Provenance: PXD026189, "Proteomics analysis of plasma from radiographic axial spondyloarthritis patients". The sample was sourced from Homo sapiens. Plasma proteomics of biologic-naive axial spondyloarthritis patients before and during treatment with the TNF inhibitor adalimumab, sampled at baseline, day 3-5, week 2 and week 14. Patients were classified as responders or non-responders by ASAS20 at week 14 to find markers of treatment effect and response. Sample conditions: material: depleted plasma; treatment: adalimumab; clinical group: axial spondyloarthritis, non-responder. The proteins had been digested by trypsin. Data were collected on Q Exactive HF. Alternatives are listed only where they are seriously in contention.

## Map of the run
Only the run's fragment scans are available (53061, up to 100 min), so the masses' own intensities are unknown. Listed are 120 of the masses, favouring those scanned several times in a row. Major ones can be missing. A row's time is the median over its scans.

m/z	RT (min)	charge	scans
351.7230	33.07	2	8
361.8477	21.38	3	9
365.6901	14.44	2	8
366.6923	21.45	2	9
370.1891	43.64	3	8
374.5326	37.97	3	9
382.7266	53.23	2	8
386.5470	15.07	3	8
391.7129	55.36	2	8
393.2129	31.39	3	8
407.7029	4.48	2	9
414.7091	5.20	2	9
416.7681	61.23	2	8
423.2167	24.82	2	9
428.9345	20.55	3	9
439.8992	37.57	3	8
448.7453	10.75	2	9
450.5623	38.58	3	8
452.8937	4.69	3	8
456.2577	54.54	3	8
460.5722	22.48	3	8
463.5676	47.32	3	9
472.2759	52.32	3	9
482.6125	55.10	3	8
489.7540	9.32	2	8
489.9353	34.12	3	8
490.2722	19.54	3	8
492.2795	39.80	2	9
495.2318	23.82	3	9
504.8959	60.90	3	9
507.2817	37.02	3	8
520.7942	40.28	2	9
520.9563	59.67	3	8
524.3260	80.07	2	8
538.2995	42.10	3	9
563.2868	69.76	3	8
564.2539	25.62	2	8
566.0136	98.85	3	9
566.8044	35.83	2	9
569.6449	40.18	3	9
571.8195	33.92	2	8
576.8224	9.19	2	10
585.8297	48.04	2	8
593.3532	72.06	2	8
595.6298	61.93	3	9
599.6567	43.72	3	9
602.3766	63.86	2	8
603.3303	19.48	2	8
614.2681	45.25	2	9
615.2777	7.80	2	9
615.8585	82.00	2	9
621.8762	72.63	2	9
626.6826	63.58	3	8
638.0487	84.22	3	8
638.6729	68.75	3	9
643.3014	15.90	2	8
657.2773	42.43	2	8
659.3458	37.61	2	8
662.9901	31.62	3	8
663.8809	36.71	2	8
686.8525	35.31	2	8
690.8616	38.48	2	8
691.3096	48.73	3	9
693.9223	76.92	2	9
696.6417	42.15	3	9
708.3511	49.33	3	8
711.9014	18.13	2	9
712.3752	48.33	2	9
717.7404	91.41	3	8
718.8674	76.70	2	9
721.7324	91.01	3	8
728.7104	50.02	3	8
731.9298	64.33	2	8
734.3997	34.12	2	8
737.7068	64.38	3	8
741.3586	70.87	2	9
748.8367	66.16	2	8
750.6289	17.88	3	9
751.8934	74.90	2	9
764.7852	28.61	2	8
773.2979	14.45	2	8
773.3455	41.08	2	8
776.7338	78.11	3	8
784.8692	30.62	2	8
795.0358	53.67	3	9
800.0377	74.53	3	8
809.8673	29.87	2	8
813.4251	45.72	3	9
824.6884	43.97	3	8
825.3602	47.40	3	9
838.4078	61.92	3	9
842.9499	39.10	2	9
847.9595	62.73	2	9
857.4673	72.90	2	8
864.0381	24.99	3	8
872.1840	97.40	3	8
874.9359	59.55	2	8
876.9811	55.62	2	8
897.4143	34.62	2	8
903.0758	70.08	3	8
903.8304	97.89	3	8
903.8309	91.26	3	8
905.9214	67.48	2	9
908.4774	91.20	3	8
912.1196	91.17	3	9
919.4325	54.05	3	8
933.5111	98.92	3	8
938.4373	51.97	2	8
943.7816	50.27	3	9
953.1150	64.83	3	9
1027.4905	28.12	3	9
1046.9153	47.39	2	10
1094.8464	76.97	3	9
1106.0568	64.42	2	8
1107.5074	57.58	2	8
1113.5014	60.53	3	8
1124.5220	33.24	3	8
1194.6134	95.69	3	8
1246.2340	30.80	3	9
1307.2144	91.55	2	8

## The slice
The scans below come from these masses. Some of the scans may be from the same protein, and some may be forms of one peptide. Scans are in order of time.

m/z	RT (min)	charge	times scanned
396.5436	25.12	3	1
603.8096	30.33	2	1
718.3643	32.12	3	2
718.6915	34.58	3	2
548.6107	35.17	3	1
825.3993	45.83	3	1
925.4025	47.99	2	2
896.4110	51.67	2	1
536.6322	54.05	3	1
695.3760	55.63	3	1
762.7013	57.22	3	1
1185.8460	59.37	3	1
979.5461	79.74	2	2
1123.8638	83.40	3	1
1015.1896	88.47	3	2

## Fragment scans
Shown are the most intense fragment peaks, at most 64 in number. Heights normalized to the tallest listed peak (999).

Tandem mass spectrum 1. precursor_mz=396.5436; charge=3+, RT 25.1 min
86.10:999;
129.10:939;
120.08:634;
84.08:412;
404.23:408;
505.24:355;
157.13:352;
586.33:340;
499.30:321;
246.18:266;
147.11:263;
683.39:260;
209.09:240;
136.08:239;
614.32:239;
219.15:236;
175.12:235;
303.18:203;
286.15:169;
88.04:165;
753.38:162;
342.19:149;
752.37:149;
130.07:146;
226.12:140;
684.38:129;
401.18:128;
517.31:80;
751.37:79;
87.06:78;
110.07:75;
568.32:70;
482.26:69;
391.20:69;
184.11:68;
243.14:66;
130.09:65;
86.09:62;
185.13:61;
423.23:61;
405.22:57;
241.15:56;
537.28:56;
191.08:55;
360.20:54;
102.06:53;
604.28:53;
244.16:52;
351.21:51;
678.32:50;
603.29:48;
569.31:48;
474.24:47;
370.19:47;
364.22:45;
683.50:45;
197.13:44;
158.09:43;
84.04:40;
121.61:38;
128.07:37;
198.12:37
Call: NKFDPS[Dehydrated]LTQR [85%]
Source protein: Alpha-2-antiplasmin (SERPINF2, P08697)
Ions assigned: 175.12 [y(1) +R] | 303.18 [y(2) +Q] | 404.23 [y(3) +T] | 517.31 [y(4) +L] | 586.33 [y(5) +S[Dehydrated]] | 683.39 [y(6) +P] | 342.19 [y(6)++] | 537.28 [y(9)++ +KFD] | 243.14 [b(2) +NK] | 505.24 [b(4) +FD] | 158.09 [y(1)-NH3] | 286.15 [y(2)-NH3] | 499.30 [y(4)-H2O] | 568.32 [y(5)-H2O] | 569.31 [y(5)-NH3] | 391.20 [y(7)-NH3++] | 226.12 [b(2)-NH3] | 87.06 [a(1)] | 84.04 [Imm-Q-NH3] | 84.08 [Imm-K-NH3] | 86.10 [Imm-L/I] | 88.04 [Imm-D] | 120.08 [Imm-F]

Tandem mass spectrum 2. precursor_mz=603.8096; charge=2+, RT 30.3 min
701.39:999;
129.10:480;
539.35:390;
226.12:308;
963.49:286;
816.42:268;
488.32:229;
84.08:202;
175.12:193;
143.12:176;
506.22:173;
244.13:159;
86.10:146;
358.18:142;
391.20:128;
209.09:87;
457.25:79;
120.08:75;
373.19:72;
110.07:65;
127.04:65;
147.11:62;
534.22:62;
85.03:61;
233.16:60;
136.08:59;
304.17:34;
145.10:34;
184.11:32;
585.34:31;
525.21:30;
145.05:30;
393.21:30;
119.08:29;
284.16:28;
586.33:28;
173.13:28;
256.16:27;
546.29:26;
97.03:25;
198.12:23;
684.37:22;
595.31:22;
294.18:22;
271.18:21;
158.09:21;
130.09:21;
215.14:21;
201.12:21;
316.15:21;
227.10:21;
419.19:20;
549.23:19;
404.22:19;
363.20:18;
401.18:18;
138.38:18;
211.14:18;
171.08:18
Call: N[Deamidated]KFDPSLTQR [99%]
Source protein: Alpha-2-antiplasmin (SERPINF2, P08697)
Ions assigned: 175.12 [y(1) +R] | 404.22 [y(3) +TQ] | 701.39 [y(6) +PSL] | 816.42 [y(7) +D] | 963.49 [y(8) +F] | 546.29 [y(9)++ +K] | 244.13 [b(2) +N[Deamidated]K] | 391.20 [b(3) +F] | 506.22 [b(4) +D] | 158.09 [y(1)-NH3] | 586.33 [y(5)-H2O] | 684.37 [y(6)-NH3] | 226.12 [b(2)-H2O] | 227.10 [b(2)-NH3] | 373.19 [b(3)-H2O] | 363.20 [a(3)] | 173.13 [int SL-CO] | 201.12 [int SL] | 215.14 [int LT] | 84.08 [Imm-K-NH3] | 86.10 [Imm-L/I] | 120.08 [Imm-F]

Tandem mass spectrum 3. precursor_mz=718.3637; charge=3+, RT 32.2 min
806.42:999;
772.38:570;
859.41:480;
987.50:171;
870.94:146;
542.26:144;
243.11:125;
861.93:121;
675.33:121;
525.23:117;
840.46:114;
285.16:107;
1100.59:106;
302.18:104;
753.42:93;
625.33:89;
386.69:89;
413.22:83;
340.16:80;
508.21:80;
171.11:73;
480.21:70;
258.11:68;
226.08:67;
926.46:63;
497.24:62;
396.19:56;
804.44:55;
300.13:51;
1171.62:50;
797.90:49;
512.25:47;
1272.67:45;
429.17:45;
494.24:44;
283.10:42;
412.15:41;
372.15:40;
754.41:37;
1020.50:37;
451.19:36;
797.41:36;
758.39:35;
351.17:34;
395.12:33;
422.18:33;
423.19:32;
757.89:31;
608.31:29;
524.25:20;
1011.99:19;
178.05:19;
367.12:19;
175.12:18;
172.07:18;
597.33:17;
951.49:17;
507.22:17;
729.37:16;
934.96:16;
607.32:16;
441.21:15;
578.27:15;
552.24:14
Call: LGNQEPGGQTALKSPPGVC[Carbamidomethyl]SR [99%]
Source protein: Alpha-2-antiplasmin (SERPINF2, P08697)
Ions assigned: 175.12 [y(1) +R] | 422.18 [y(3) +C[Carbamidomethyl]S] | 578.27 [y(5) +GV] | 675.33 [y(6) +P] | 772.38 [y(7) +P] | 386.69 [y(7)++] | 859.41 [y(8) +S] | 987.50 [y(9) +K] | 1100.59 [y(10) +L] | 1171.62 [y(11) +A] | 1272.67 [y(12) +T] | 757.89 [y(15)++ +GGQ] | 806.42 [y(16)++ +P] | 870.94 [y(17)++ +E] | 934.96 [y(18)++ +Q] | 1020.50 [y(20)++ +GN] | 171.11 [b(2) +LG] | 285.16 [b(3) +N] | 413.22 [b(4) +Q] | 542.26 [b(5) +E] | 797.41 [y(16)-H2O++] | 797.90 [y(16)-NH3++] | 861.93 [y(17)-H2O++] | 926.46 [y(18)-NH3++] | 1011.99 [y(20)-NH3++] | 396.19 [b(4)-NH3] | 524.25 [b(5)-H2O] | 525.23 [b(5)-NH3] | 172.07 [int GN] | 243.11 [int NQ] | 258.11 [int QE] | 300.13 [int GNQ] | 340.16 [int PGGQ] | 372.15 [int NQE] | 429.17 [int GNQE] | 441.21 [int PGGQT] | 512.25 [int PGGQTA] | 758.39 [y(15)++ 13C]

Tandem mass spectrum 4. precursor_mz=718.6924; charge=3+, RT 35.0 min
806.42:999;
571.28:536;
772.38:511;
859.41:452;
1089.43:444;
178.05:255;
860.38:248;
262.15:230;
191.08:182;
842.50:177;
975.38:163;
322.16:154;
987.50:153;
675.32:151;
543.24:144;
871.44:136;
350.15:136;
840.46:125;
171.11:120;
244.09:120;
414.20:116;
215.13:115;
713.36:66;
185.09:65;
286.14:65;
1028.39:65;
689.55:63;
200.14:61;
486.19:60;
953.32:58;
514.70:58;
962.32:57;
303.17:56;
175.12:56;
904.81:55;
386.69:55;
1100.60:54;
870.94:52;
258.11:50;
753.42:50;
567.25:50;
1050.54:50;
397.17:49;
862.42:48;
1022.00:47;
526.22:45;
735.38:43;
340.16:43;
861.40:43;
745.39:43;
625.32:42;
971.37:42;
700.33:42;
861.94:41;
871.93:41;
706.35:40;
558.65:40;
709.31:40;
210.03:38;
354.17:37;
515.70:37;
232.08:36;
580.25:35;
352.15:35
Against scan 3, the neutral mass is about 0.99 Da heavier. Recurring here: that scan's y(6), y(7), y(7)++, y(8), y(9), y(10), y(16)++ and y(17)++. Moved by the same mass: scan 3's b(3) to 286.14, b(4) to 414.20, b(5) to 543.24.
Call: LGN[Deamidated]QEPGGQTALKSPPGVC[Carbamidomethyl]SR [90%]; alternatively LGNQ[Deamidated]EPGGQTALKSPPGVC[Carbamidomethyl]SR [5%]
Source protein: Alpha-2-antiplasmin (SERPINF2, P08697)
Ions assigned under the best match: 175.12 [y(1) +R] | 262.15 [y(2) +S] | 675.32 [y(6)] | 772.38 [y(7) +P] | 386.69 [y(7)++] | 859.41 [y(8) +S] | 987.50 [y(9) +K] | 1100.60 [y(10) +L] | 806.42 [y(16)++] | 870.94 [y(17)++ +E] | 171.11 [b(2) +LG] | 286.14 [b(3) +N[Deamidated]] | 414.20 [b(4) +Q] | 543.24 [b(5) +E] | 861.94 [y(17)-H2O++] | 862.42 [y(17)-NH3++] | 397.17 [b(4)-NH3] | 526.22 [b(5)-NH3] | 185.09 [int SP] | 244.09 [int N[Deamidated]Q] | 340.16 [int PGGQ]

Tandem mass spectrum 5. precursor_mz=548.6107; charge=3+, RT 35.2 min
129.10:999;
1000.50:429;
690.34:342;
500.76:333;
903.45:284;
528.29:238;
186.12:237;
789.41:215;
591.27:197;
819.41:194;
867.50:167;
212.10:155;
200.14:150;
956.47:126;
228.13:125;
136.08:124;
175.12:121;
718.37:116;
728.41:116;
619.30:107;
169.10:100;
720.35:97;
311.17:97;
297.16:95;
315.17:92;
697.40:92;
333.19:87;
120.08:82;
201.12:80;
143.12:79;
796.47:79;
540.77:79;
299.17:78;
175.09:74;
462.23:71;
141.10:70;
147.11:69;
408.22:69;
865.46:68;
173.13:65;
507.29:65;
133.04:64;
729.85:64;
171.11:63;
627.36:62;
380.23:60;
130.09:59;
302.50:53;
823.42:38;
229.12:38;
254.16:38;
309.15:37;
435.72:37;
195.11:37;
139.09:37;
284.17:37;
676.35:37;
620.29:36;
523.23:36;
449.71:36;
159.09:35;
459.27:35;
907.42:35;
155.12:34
Call: KSAMETVLQ[Deamidated]YC[Carbamidomethyl]KGK [20%]; alternatively PNVPEKGSGDKWSNK isolated at M+1 [15%]; alternatively KSAMETVLQYC[Carbamidomethyl]KGK isolated at M+1 [10%]
Source protein: Supervillin (SVIL, O95425), if the peptide is right
Ions assigned under the best match: 147.11 [y(1) +K] | 129.10 [y(1)-H2O] | 130.09 [y(1)-NH3] | 186.12 [y(2)-H2O] | 540.77 [y(9)-NH3++] | 133.04 [Imm-C(cam)] | 136.08 [Imm-Y]

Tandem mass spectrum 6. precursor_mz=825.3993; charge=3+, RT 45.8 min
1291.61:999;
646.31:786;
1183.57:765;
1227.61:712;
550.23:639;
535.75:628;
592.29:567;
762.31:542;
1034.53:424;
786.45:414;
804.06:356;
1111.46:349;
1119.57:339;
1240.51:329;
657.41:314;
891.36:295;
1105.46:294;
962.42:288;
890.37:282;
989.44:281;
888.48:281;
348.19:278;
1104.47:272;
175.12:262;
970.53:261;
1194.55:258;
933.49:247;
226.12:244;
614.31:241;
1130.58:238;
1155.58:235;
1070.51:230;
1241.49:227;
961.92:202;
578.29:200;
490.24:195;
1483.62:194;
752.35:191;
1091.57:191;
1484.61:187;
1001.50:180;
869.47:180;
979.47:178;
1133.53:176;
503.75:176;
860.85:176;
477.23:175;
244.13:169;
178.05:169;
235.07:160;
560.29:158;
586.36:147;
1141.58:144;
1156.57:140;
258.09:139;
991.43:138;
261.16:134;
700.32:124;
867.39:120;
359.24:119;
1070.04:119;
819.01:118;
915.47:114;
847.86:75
Call: M[Oxidation]STHARPIC[Carbamidomethyl]LPC[Carbamidomethyl]TM[Oxidation]EANLALR [99%]
Source protein: Complement C2 (C2, P06681)
Ions assigned: 175.12 [y(1) +R] | 359.24 [y(3) +AL] | 586.36 [y(5) +NL] | 657.41 [y(6) +A] | 786.45 [y(7) +E] | 933.49 [y(8) +M[Oxidation]] | 1034.53 [y(9) +T] | 1194.55 [y(10) +C[Carbamidomethyl]] | 1291.61 [y(11) +P] | 646.31 [y(11)++] | 1001.50 [y(17)++] | 1070.04 [y(18)++ +H] | 235.07 [b(2) +M[Oxidation]S] | 700.32 [b(6)] | 535.75 [b(9)++ +PIC[Carbamidomethyl]] | 1183.57 [b(10) +L] | 592.29 [b(10)++] | 915.47 [y(8)-H2O] | 970.53 [y(9)-CH4SO] | 1227.61 [y(11)-CH4SO] | 614.31 [y(11)-CH4SO++] | 1119.57 [b(10)-CH4SO] | 1155.58 [a(10)] | 804.06 [p-CH4SO+++]

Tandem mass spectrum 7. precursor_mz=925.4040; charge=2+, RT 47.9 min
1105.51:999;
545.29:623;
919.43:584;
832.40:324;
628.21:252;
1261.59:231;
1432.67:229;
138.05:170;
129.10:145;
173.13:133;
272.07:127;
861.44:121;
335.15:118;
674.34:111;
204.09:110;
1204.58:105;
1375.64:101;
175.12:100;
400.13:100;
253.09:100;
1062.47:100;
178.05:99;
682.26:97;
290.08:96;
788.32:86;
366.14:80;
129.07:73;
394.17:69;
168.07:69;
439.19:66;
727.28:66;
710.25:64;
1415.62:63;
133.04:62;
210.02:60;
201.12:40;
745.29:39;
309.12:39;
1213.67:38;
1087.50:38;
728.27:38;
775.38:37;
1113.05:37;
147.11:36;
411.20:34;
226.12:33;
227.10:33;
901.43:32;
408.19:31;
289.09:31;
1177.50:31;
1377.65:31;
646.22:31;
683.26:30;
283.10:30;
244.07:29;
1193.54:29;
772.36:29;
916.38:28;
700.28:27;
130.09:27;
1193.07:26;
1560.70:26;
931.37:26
Call: EC[Carbamidomethyl]QGNGVWSGTEPIC[Carbamidomethyl]R [99%]
Source protein: Complement C2 (C2, P06681)
Ions assigned: 175.12 [y(1) +R] | 335.15 [y(2) +C[Carbamidomethyl]] | 545.29 [y(4) +PI] | 674.34 [y(5) +E] | 775.38 [y(6) +T] | 832.40 [y(7) +G] | 919.43 [y(8) +S] | 1105.51 [y(9) +W] | 1204.58 [y(10) +V] | 1261.59 [y(11) +G] | 1375.64 [y(12) +N] | 1432.67 [y(13) +G] | 290.08 [b(2) +EC[Carbamidomethyl]] | 646.22 [b(6)] | 745.29 [b(7) +V] | 931.37 [b(8) +W] | 1087.50 [y(9)-H2O] | 1415.62 [y(13)-NH3] | 772.36 [y(14)-NH3++] | 272.07 [b(2)-H2O] | 400.13 [b(3)-H2O] | 628.21 [b(6)-H2O] | 727.28 [b(7)-H2O] | 728.27 [b(7)-NH3] | 227.10 [int EP] | 289.09 [int C[Carbamidomethyl]Q] | 133.04 [Imm-C(cam)]

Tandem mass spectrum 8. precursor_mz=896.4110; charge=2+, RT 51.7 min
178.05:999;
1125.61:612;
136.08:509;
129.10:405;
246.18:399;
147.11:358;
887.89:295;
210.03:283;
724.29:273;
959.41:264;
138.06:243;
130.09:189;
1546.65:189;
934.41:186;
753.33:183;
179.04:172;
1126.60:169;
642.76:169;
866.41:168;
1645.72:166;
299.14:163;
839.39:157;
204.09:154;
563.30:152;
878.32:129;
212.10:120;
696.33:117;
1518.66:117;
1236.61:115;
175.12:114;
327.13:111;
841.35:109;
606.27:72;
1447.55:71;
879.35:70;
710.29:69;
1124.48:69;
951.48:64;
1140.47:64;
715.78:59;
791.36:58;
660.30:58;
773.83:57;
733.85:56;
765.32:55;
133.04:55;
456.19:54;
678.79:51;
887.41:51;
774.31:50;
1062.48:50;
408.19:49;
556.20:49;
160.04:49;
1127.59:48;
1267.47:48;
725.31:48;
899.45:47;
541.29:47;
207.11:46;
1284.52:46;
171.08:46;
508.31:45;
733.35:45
Call: NPDNDERPWC[Carbamidomethyl]YVVK [99%]
Source protein: Hepatocyte growth factor activator serine protease (HGFAC, Q04756)
Ions assigned: 147.11 [y(1) +K] | 246.18 [y(2) +V] | 508.31 [y(4) +YV] | 951.48 [y(7) +PWC[Carbamidomethyl]] | 1236.61 [y(9) +ER] | 733.35 [y(11)++ +ND] | 839.39 [y(13)++ +PD] | 212.10 [b(2) +NP] | 327.13 [b(3) +D] | 556.20 [b(5) +ND] | 841.35 [b(7) +ER] | 1124.48 [b(9) +PW] | 1284.52 [b(10) +C[Carbamidomethyl]] | 642.76 [b(10)++] | 1447.55 [b(11) +Y] | 724.29 [b(11)++] | 1546.65 [b(12) +V] | 773.83 [b(12)++] | 1645.72 [b(13) +V] | 129.10 [y(1)-H2O] | 130.09 [y(1)-NH3] | 1267.47 [b(10)-NH3] | 715.78 [b(11)-NH3++] | 765.32 [b(12)-NH3++] | 299.14 [a(3)] | 887.41 [p-H2O++] | 887.89 [p-NH3++] | 133.04 [Imm-C(cam)] | 136.08 [Imm-Y] | 733.85 [y(11)++ 13C]

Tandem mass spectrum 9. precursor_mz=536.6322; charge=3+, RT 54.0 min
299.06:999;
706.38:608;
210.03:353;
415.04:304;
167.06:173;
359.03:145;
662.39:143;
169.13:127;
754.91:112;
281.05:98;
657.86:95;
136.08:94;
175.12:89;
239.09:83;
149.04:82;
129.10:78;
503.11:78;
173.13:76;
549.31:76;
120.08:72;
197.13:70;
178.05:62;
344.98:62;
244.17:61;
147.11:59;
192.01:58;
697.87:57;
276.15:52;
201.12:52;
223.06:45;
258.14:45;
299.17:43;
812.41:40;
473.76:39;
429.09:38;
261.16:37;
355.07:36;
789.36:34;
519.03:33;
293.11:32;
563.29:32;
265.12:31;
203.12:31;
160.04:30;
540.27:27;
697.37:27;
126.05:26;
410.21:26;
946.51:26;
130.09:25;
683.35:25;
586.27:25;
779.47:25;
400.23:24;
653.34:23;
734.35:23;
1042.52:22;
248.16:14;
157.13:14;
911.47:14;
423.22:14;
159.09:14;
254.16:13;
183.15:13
Call: VPPPRDFHINLFR [99%]
Source protein: Complement C2 (C2, P06681)
Ions assigned: 175.12 [y(1) +R] | 549.31 [y(4) +NLF] | 400.23 [y(6)++ +HI] | 473.76 [y(7)++ +F] | 657.86 [y(10)++ +PRD] | 706.38 [y(11)++ +P] | 754.91 [y(12)++ +P] | 197.13 [b(2) +VP] | 697.37 [y(11)-H2O++] | 697.87 [y(11)-NH3++] | 169.13 [a(2)] | 563.29 [int PPPRD] | 120.08 [Imm-F]

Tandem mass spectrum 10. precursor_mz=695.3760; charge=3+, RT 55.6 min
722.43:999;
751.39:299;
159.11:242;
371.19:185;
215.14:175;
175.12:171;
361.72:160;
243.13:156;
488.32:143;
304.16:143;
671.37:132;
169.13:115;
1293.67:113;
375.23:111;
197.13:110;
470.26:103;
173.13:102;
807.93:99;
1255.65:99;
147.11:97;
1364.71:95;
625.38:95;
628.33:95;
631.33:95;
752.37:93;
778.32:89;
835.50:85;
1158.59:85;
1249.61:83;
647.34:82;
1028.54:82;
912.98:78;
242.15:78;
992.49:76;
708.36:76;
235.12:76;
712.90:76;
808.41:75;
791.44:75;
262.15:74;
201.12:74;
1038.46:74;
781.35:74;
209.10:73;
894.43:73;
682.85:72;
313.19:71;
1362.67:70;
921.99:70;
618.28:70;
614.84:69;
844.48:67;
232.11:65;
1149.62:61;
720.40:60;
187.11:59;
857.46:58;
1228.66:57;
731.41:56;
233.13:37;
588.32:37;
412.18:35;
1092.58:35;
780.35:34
Call: LQQ[Deamidated]VLHAGSGPC[Carbamidomethyl]LPHLLSR [65%]; alternatively LQ[Deamidated]QVLHAGSGPC[Carbamidomethyl]LPHLLSR [30%]
Source protein: Alpha-2-antiplasmin (SERPINF2, P08697)
Ions assigned under the best match: 175.12 [y(1) +R] | 262.15 [y(2) +S] | 375.23 [y(3) +L] | 488.32 [y(4) +L] | 625.38 [y(5) +H] | 313.19 [y(5)++] | 722.43 [y(6) +P] | 361.72 [y(6)++] | 835.50 [y(7) +L] | 1092.58 [y(9) +PC[Carbamidomethyl]] | 1149.62 [y(10) +G] | 1293.67 [y(12) +GS] | 647.34 [y(12)++] | 1364.71 [y(13) +A] | 682.85 [y(13)++] | 751.39 [y(14)++ +H] | 807.93 [y(15)++ +L] | 857.46 [y(16)++ +V] | 921.99 [y(17)++ +Q[Deamidated]] | 242.15 [b(2) +LQ] | 371.19 [b(3) +Q[Deamidated]] | 470.26 [b(4) +V] | 720.40 [b(6) +LH] | 791.44 [b(7) +A] | 1249.61 [b(12)] | 1362.67 [b(13) +L] | 912.98 [y(17)-H2O++] | 173.13 [int LS-CO] | 201.12 [int LS] | 209.10 [int HA] | 235.12 [int PH]

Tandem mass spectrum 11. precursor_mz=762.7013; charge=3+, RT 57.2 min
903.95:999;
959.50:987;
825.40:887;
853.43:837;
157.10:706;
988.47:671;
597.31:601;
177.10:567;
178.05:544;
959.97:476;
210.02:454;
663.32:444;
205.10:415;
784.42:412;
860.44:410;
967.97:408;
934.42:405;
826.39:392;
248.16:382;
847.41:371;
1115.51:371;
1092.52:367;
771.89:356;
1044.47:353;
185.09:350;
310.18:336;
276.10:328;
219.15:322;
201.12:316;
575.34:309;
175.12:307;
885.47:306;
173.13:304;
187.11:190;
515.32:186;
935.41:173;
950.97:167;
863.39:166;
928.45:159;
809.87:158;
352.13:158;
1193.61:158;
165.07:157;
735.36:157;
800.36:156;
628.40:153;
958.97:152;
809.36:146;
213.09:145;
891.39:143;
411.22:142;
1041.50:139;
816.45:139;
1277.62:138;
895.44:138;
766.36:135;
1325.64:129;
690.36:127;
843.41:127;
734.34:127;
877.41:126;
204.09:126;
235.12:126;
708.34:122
Call: GFM[Oxidation]QTYYDDHLRDLGPLTK [99%]
Source protein: Apolipoprotein C-IV (APOC4, P55056)
Ions assigned: 248.16 [y(2) +TK] | 515.32 [y(5) +GPL] | 628.40 [y(6) +L] | 575.34 [y(10)++] | 690.36 [y(12)++ +DD] | 771.89 [y(13)++ +Y] | 853.43 [y(14)++ +Y] | 903.95 [y(15)++ +T] | 967.97 [y(16)++ +Q] | 1041.50 [y(17)++ +M[Oxidation]] | 205.10 [b(2) +GF] | 352.13 [b(3) +M[Oxidation]] | 895.44 [y(15)-NH3++] | 958.97 [y(16)-H2O++] | 177.10 [a(2)]

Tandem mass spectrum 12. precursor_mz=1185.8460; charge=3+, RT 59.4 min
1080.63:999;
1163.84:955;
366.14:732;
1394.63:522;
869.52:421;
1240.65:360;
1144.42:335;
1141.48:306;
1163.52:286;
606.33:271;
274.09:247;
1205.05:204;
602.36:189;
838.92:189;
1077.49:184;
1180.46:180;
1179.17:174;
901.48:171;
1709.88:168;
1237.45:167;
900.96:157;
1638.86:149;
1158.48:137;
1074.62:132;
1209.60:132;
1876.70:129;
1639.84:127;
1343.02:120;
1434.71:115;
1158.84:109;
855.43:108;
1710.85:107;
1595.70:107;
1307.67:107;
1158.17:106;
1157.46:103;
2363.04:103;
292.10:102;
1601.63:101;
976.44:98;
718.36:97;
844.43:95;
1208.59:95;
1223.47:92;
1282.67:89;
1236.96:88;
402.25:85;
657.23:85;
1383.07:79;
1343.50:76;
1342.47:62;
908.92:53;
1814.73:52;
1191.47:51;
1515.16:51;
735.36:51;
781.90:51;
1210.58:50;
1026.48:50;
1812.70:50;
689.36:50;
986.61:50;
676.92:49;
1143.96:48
Call: QC[Carbamidomethyl]RPN[Deamidated]GMWDGETAVC[Carbamidomethyl]DNGAGHC[Carbamidomethyl]PNPGISLGAVR isolated at M+1 [60%]; alternatively Q[Deamidated]C[Carbamidomethyl]RPN[Deamidated]GMWDGETAVC[Carbamidomethyl]DNGAGHC[Carbamidomethyl]PNPGISLGAVR [20%]
Source protein: Complement C2 (C2, P06681), if the peptide is right
Ions assigned under the best match: 402.25 [y(4)] | 602.36 [y(6) +SL] | 869.52 [y(9) +PGI] | 1080.63 [y(11) +PN] | 1240.65 [y(12) +C[Carbamidomethyl]] | 689.36 [y(13)++ +H] | 1434.71 [y(14) +G] | 781.90 [y(16)++ +GA] | 838.92 [y(17)++ +N] | 976.44 [y(19)++ +C[Carbamidomethyl]D] | 1205.05 [y(24)++] | 1343.50 [b(24)++]

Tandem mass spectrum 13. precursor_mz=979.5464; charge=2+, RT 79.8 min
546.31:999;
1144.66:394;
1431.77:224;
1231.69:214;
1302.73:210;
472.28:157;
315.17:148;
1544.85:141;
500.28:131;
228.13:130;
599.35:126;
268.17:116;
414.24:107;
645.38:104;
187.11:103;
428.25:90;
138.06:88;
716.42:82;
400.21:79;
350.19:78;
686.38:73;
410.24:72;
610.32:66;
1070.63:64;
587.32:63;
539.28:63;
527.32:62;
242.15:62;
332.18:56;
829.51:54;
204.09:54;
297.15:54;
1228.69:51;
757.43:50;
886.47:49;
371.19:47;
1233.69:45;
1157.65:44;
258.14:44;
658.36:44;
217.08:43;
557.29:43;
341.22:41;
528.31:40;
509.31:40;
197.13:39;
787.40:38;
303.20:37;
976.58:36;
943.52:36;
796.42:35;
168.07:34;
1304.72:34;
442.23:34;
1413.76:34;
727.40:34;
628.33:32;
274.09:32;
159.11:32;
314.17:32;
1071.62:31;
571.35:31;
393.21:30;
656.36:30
Call: AKATAATAKTRPSAAATAAAR isolated at M+1 [20%]; alternatively NIIEDLNSVIRTQGQKK isolated at M+2 [20%]
Ions assigned under the best match: 886.47 [y(10)] | 943.52 [y(20)++] | 686.38 [b(8)] | 1071.62 [b(11) +KTR] | 527.32 [b(11)-H2O++]

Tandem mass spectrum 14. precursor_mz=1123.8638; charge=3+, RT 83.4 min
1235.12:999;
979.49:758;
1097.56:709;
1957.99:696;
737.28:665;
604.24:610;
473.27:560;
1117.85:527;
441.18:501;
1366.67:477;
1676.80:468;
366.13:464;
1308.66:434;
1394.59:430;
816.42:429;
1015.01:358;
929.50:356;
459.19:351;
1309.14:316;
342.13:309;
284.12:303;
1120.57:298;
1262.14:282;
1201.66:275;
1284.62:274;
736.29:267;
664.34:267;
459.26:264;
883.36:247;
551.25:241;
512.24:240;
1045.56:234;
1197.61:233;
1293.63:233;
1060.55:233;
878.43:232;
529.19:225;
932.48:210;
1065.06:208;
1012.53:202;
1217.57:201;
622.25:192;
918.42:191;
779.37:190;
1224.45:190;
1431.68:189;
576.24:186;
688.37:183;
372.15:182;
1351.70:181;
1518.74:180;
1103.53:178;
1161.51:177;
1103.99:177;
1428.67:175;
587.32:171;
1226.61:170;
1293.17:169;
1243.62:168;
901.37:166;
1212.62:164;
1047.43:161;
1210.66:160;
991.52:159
Call: QPYSYDFPEDVAPALGTSFSHMLGATNPTQK [99%]
Source protein: Complement C2 (C2, P06681)
Ions assigned: 473.27 [y(4)] | 587.32 [y(5) +N] | 688.37 [y(6) +T] | 816.42 [y(8) +GA] | 929.50 [y(9) +L] | 1060.55 [y(10) +M] | 1197.61 [y(11) +H] | 1284.62 [y(12) +S] | 1431.68 [y(13) +F] | 1518.74 [y(14) +S] | 1676.80 [y(16) +GT] | 1957.99 [y(19) +PAL] | 979.49 [y(19)++] | 1015.01 [y(20)++ +A] | 1235.12 [y(24)++] | 1308.66 [y(25)++ +F] | 901.37 [b(7)] | 1226.61 [y(24)-NH3++] | 372.15 [b(3)-NH3] | 459.19 [b(4)-NH3] | 622.25 [b(5)-NH3] | 736.29 [b(6)-H2O] | 737.28 [b(6)-NH3] | 883.36 [b(7)-H2O] | 1394.59 [b(12)-H2O] | 1117.85 [p-H2O+++] | 342.13 [int PED] | 512.24 [int PEDVA] | 529.19 [int YSYD]

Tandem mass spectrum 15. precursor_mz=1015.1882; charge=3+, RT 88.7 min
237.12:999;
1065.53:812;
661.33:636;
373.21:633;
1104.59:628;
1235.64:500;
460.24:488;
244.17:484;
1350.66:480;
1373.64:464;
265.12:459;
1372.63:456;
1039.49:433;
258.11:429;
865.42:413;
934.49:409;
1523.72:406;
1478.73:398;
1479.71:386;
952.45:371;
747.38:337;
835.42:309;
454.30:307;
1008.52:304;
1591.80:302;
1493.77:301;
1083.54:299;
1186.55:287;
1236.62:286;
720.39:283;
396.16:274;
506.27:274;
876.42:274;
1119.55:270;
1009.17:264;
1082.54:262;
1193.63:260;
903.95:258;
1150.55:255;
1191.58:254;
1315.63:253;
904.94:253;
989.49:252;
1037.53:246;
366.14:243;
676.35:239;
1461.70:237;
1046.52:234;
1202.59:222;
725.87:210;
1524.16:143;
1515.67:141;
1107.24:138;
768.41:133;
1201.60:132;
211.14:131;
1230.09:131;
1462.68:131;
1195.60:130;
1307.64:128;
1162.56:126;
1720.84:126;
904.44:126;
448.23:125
Call: no reliable match

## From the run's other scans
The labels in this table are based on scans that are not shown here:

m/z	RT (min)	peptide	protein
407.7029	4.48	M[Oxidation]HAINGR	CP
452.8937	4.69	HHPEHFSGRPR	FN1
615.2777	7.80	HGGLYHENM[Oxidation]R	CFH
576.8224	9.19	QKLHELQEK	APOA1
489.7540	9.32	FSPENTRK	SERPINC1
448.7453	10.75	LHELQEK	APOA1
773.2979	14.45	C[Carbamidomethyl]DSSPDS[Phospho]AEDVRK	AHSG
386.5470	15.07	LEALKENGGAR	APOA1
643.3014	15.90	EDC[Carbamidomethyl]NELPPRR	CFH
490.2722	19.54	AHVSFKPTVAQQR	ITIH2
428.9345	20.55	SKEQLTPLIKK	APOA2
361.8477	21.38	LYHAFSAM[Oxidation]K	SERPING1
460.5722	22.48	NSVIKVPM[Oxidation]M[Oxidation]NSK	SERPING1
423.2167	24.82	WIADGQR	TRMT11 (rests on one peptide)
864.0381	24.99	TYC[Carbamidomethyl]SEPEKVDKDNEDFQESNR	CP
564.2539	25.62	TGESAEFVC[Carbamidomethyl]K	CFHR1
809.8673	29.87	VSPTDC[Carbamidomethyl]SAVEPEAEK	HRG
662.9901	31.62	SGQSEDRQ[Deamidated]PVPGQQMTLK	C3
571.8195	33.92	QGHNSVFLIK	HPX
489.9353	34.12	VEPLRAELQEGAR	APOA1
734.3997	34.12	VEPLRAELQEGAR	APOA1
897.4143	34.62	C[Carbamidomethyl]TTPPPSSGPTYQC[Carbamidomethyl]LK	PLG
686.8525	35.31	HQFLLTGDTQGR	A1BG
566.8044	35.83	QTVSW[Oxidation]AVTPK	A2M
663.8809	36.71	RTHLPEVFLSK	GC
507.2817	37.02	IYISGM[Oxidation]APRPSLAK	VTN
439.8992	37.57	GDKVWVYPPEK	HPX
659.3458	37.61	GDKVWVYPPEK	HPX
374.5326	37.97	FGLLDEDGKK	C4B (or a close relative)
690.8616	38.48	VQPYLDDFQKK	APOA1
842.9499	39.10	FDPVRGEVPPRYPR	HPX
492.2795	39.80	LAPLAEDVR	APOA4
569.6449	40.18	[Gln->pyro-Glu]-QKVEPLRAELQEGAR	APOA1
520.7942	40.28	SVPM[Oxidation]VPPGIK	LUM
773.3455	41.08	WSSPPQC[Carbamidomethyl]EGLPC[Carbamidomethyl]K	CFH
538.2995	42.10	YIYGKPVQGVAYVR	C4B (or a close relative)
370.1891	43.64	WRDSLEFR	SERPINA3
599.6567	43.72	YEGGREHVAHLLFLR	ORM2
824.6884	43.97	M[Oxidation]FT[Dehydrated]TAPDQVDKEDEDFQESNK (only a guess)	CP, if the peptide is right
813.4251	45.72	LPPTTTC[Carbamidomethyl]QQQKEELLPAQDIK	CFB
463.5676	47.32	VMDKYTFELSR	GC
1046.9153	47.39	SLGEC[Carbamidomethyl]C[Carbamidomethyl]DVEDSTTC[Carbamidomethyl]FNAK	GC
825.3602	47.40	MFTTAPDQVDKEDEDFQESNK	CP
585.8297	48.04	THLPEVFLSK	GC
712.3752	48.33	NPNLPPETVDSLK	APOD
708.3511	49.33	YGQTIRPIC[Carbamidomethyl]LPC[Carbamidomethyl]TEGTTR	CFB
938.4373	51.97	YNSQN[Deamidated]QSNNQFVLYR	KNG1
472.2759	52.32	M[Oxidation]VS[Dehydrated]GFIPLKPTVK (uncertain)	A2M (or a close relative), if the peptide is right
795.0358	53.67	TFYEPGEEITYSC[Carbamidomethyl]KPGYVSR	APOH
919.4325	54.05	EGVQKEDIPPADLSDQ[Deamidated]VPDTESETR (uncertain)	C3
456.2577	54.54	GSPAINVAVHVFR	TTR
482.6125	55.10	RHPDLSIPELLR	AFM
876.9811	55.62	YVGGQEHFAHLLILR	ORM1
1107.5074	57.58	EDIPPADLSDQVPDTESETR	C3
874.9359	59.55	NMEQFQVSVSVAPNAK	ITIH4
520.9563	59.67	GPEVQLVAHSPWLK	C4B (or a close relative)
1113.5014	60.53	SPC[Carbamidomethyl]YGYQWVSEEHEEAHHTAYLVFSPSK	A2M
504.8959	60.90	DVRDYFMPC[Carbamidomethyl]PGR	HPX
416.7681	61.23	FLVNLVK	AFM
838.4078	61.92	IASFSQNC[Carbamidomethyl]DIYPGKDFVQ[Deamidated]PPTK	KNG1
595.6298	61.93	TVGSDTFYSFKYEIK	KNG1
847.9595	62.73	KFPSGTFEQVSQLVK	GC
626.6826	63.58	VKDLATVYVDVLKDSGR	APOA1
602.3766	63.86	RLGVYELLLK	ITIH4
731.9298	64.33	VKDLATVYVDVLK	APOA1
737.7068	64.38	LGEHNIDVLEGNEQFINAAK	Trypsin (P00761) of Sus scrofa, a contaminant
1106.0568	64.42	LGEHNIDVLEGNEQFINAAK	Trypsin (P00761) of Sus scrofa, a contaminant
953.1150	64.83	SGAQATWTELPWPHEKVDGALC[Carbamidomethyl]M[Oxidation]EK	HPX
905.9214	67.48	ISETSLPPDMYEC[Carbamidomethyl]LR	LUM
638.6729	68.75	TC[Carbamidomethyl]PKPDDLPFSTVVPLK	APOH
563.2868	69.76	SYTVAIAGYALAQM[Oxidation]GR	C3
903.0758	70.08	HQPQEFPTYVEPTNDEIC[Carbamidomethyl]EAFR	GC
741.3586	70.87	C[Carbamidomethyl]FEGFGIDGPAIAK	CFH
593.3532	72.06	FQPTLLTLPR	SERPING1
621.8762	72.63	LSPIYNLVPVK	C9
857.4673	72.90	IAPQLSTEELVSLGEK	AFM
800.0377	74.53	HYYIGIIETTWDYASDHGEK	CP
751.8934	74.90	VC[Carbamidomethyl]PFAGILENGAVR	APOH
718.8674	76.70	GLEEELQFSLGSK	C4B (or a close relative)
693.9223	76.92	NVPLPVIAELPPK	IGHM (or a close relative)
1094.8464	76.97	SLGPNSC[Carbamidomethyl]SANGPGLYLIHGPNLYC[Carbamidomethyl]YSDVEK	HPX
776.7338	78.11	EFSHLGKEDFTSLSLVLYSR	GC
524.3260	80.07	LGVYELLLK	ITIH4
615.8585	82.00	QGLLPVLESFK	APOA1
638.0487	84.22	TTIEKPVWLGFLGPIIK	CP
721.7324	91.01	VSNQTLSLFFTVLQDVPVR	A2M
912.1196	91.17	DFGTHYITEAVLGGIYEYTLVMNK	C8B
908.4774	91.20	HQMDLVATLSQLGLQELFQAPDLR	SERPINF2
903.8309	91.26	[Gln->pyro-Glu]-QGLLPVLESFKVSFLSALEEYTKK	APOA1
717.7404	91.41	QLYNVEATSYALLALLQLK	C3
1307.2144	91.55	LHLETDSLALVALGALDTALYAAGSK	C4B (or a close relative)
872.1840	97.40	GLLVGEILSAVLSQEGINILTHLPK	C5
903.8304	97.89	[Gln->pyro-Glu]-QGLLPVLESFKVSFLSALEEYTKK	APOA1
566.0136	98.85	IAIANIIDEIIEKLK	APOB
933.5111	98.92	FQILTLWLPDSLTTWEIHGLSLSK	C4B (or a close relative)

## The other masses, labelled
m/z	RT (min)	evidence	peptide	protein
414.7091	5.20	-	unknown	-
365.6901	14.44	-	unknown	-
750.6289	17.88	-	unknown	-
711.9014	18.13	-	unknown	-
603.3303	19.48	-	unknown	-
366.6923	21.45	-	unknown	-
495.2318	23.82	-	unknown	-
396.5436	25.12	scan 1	NKFDPS[Dehydrated]LTQR	SERPINF2
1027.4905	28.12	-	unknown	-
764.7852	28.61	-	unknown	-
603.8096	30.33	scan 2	N[Deamidated]KFDPSLTQR	SERPINF2
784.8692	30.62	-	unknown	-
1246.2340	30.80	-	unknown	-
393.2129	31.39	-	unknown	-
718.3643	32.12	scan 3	LGNQEPGGQTALKSPPGVC[Carbamidomethyl]SR	SERPINF2
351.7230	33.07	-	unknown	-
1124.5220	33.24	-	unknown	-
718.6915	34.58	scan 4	LGN[Deamidated]QEPGGQTALKSPPGVC[Carbamidomethyl]SR (site uncertain)	SERPINF2
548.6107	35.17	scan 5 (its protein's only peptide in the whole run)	KSAMETVLQ[Deamidated]YC[Carbamidomethyl]KGK (only a guess)	SVIL, if the peptide is right (rests on one peptide)
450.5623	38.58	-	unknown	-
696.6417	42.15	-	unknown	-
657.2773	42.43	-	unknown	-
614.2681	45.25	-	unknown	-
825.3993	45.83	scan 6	M[Oxidation]STHARPIC[Carbamidomethyl]LPC[Carbamidomethyl]TM[Oxidation]EANLALR	C2
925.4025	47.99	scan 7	EC[Carbamidomethyl]QGNGVWSGTEPIC[Carbamidomethyl]R	C2
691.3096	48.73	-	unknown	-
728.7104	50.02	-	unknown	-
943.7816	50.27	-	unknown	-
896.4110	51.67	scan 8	NPDNDERPWC[Carbamidomethyl]YVVK	HGFAC
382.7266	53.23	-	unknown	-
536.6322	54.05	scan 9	VPPPRDFHINLFR	C2
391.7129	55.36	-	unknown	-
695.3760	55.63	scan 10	LQQ[Deamidated]VLHAGSGPC[Carbamidomethyl]LPHLLSR (site uncertain)	SERPINF2
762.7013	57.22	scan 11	GFM[Oxidation]QTYYDDHLRDLGPLTK	APOC4
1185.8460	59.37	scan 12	QC[Carbamidomethyl]RPN[Deamidated]GMWDGETAVC[Carbamidomethyl]DNGAGHC[Carbamidomethyl]PNPGISLGAVR isolated at M+1 (uncertain)	C2, if the peptide is right
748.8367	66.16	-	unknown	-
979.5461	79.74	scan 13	AKATAATAKTRPSAAATAAAR isolated at M+1 (only a guess)	-
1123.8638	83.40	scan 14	QPYSYDFPEDVAPALGTSFSHMLGATNPTQK	C2
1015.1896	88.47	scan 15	unknown	-
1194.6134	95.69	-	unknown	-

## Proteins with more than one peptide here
- Scans 1, 2, 3, 4 and 10: 3 peptides of Alpha-2-antiplasmin (SERPINF2, P08697). These scans cover residues 52-72, 132-150 and 243-252 of its 491 residues.
- Scans 6, 7, 9 and 14: 4 peptides of Complement C2 (C2, P06681). These scans cover residues 190-236, 573-593 and 722-734 of its 752 residues. Scan 12 may belong here too.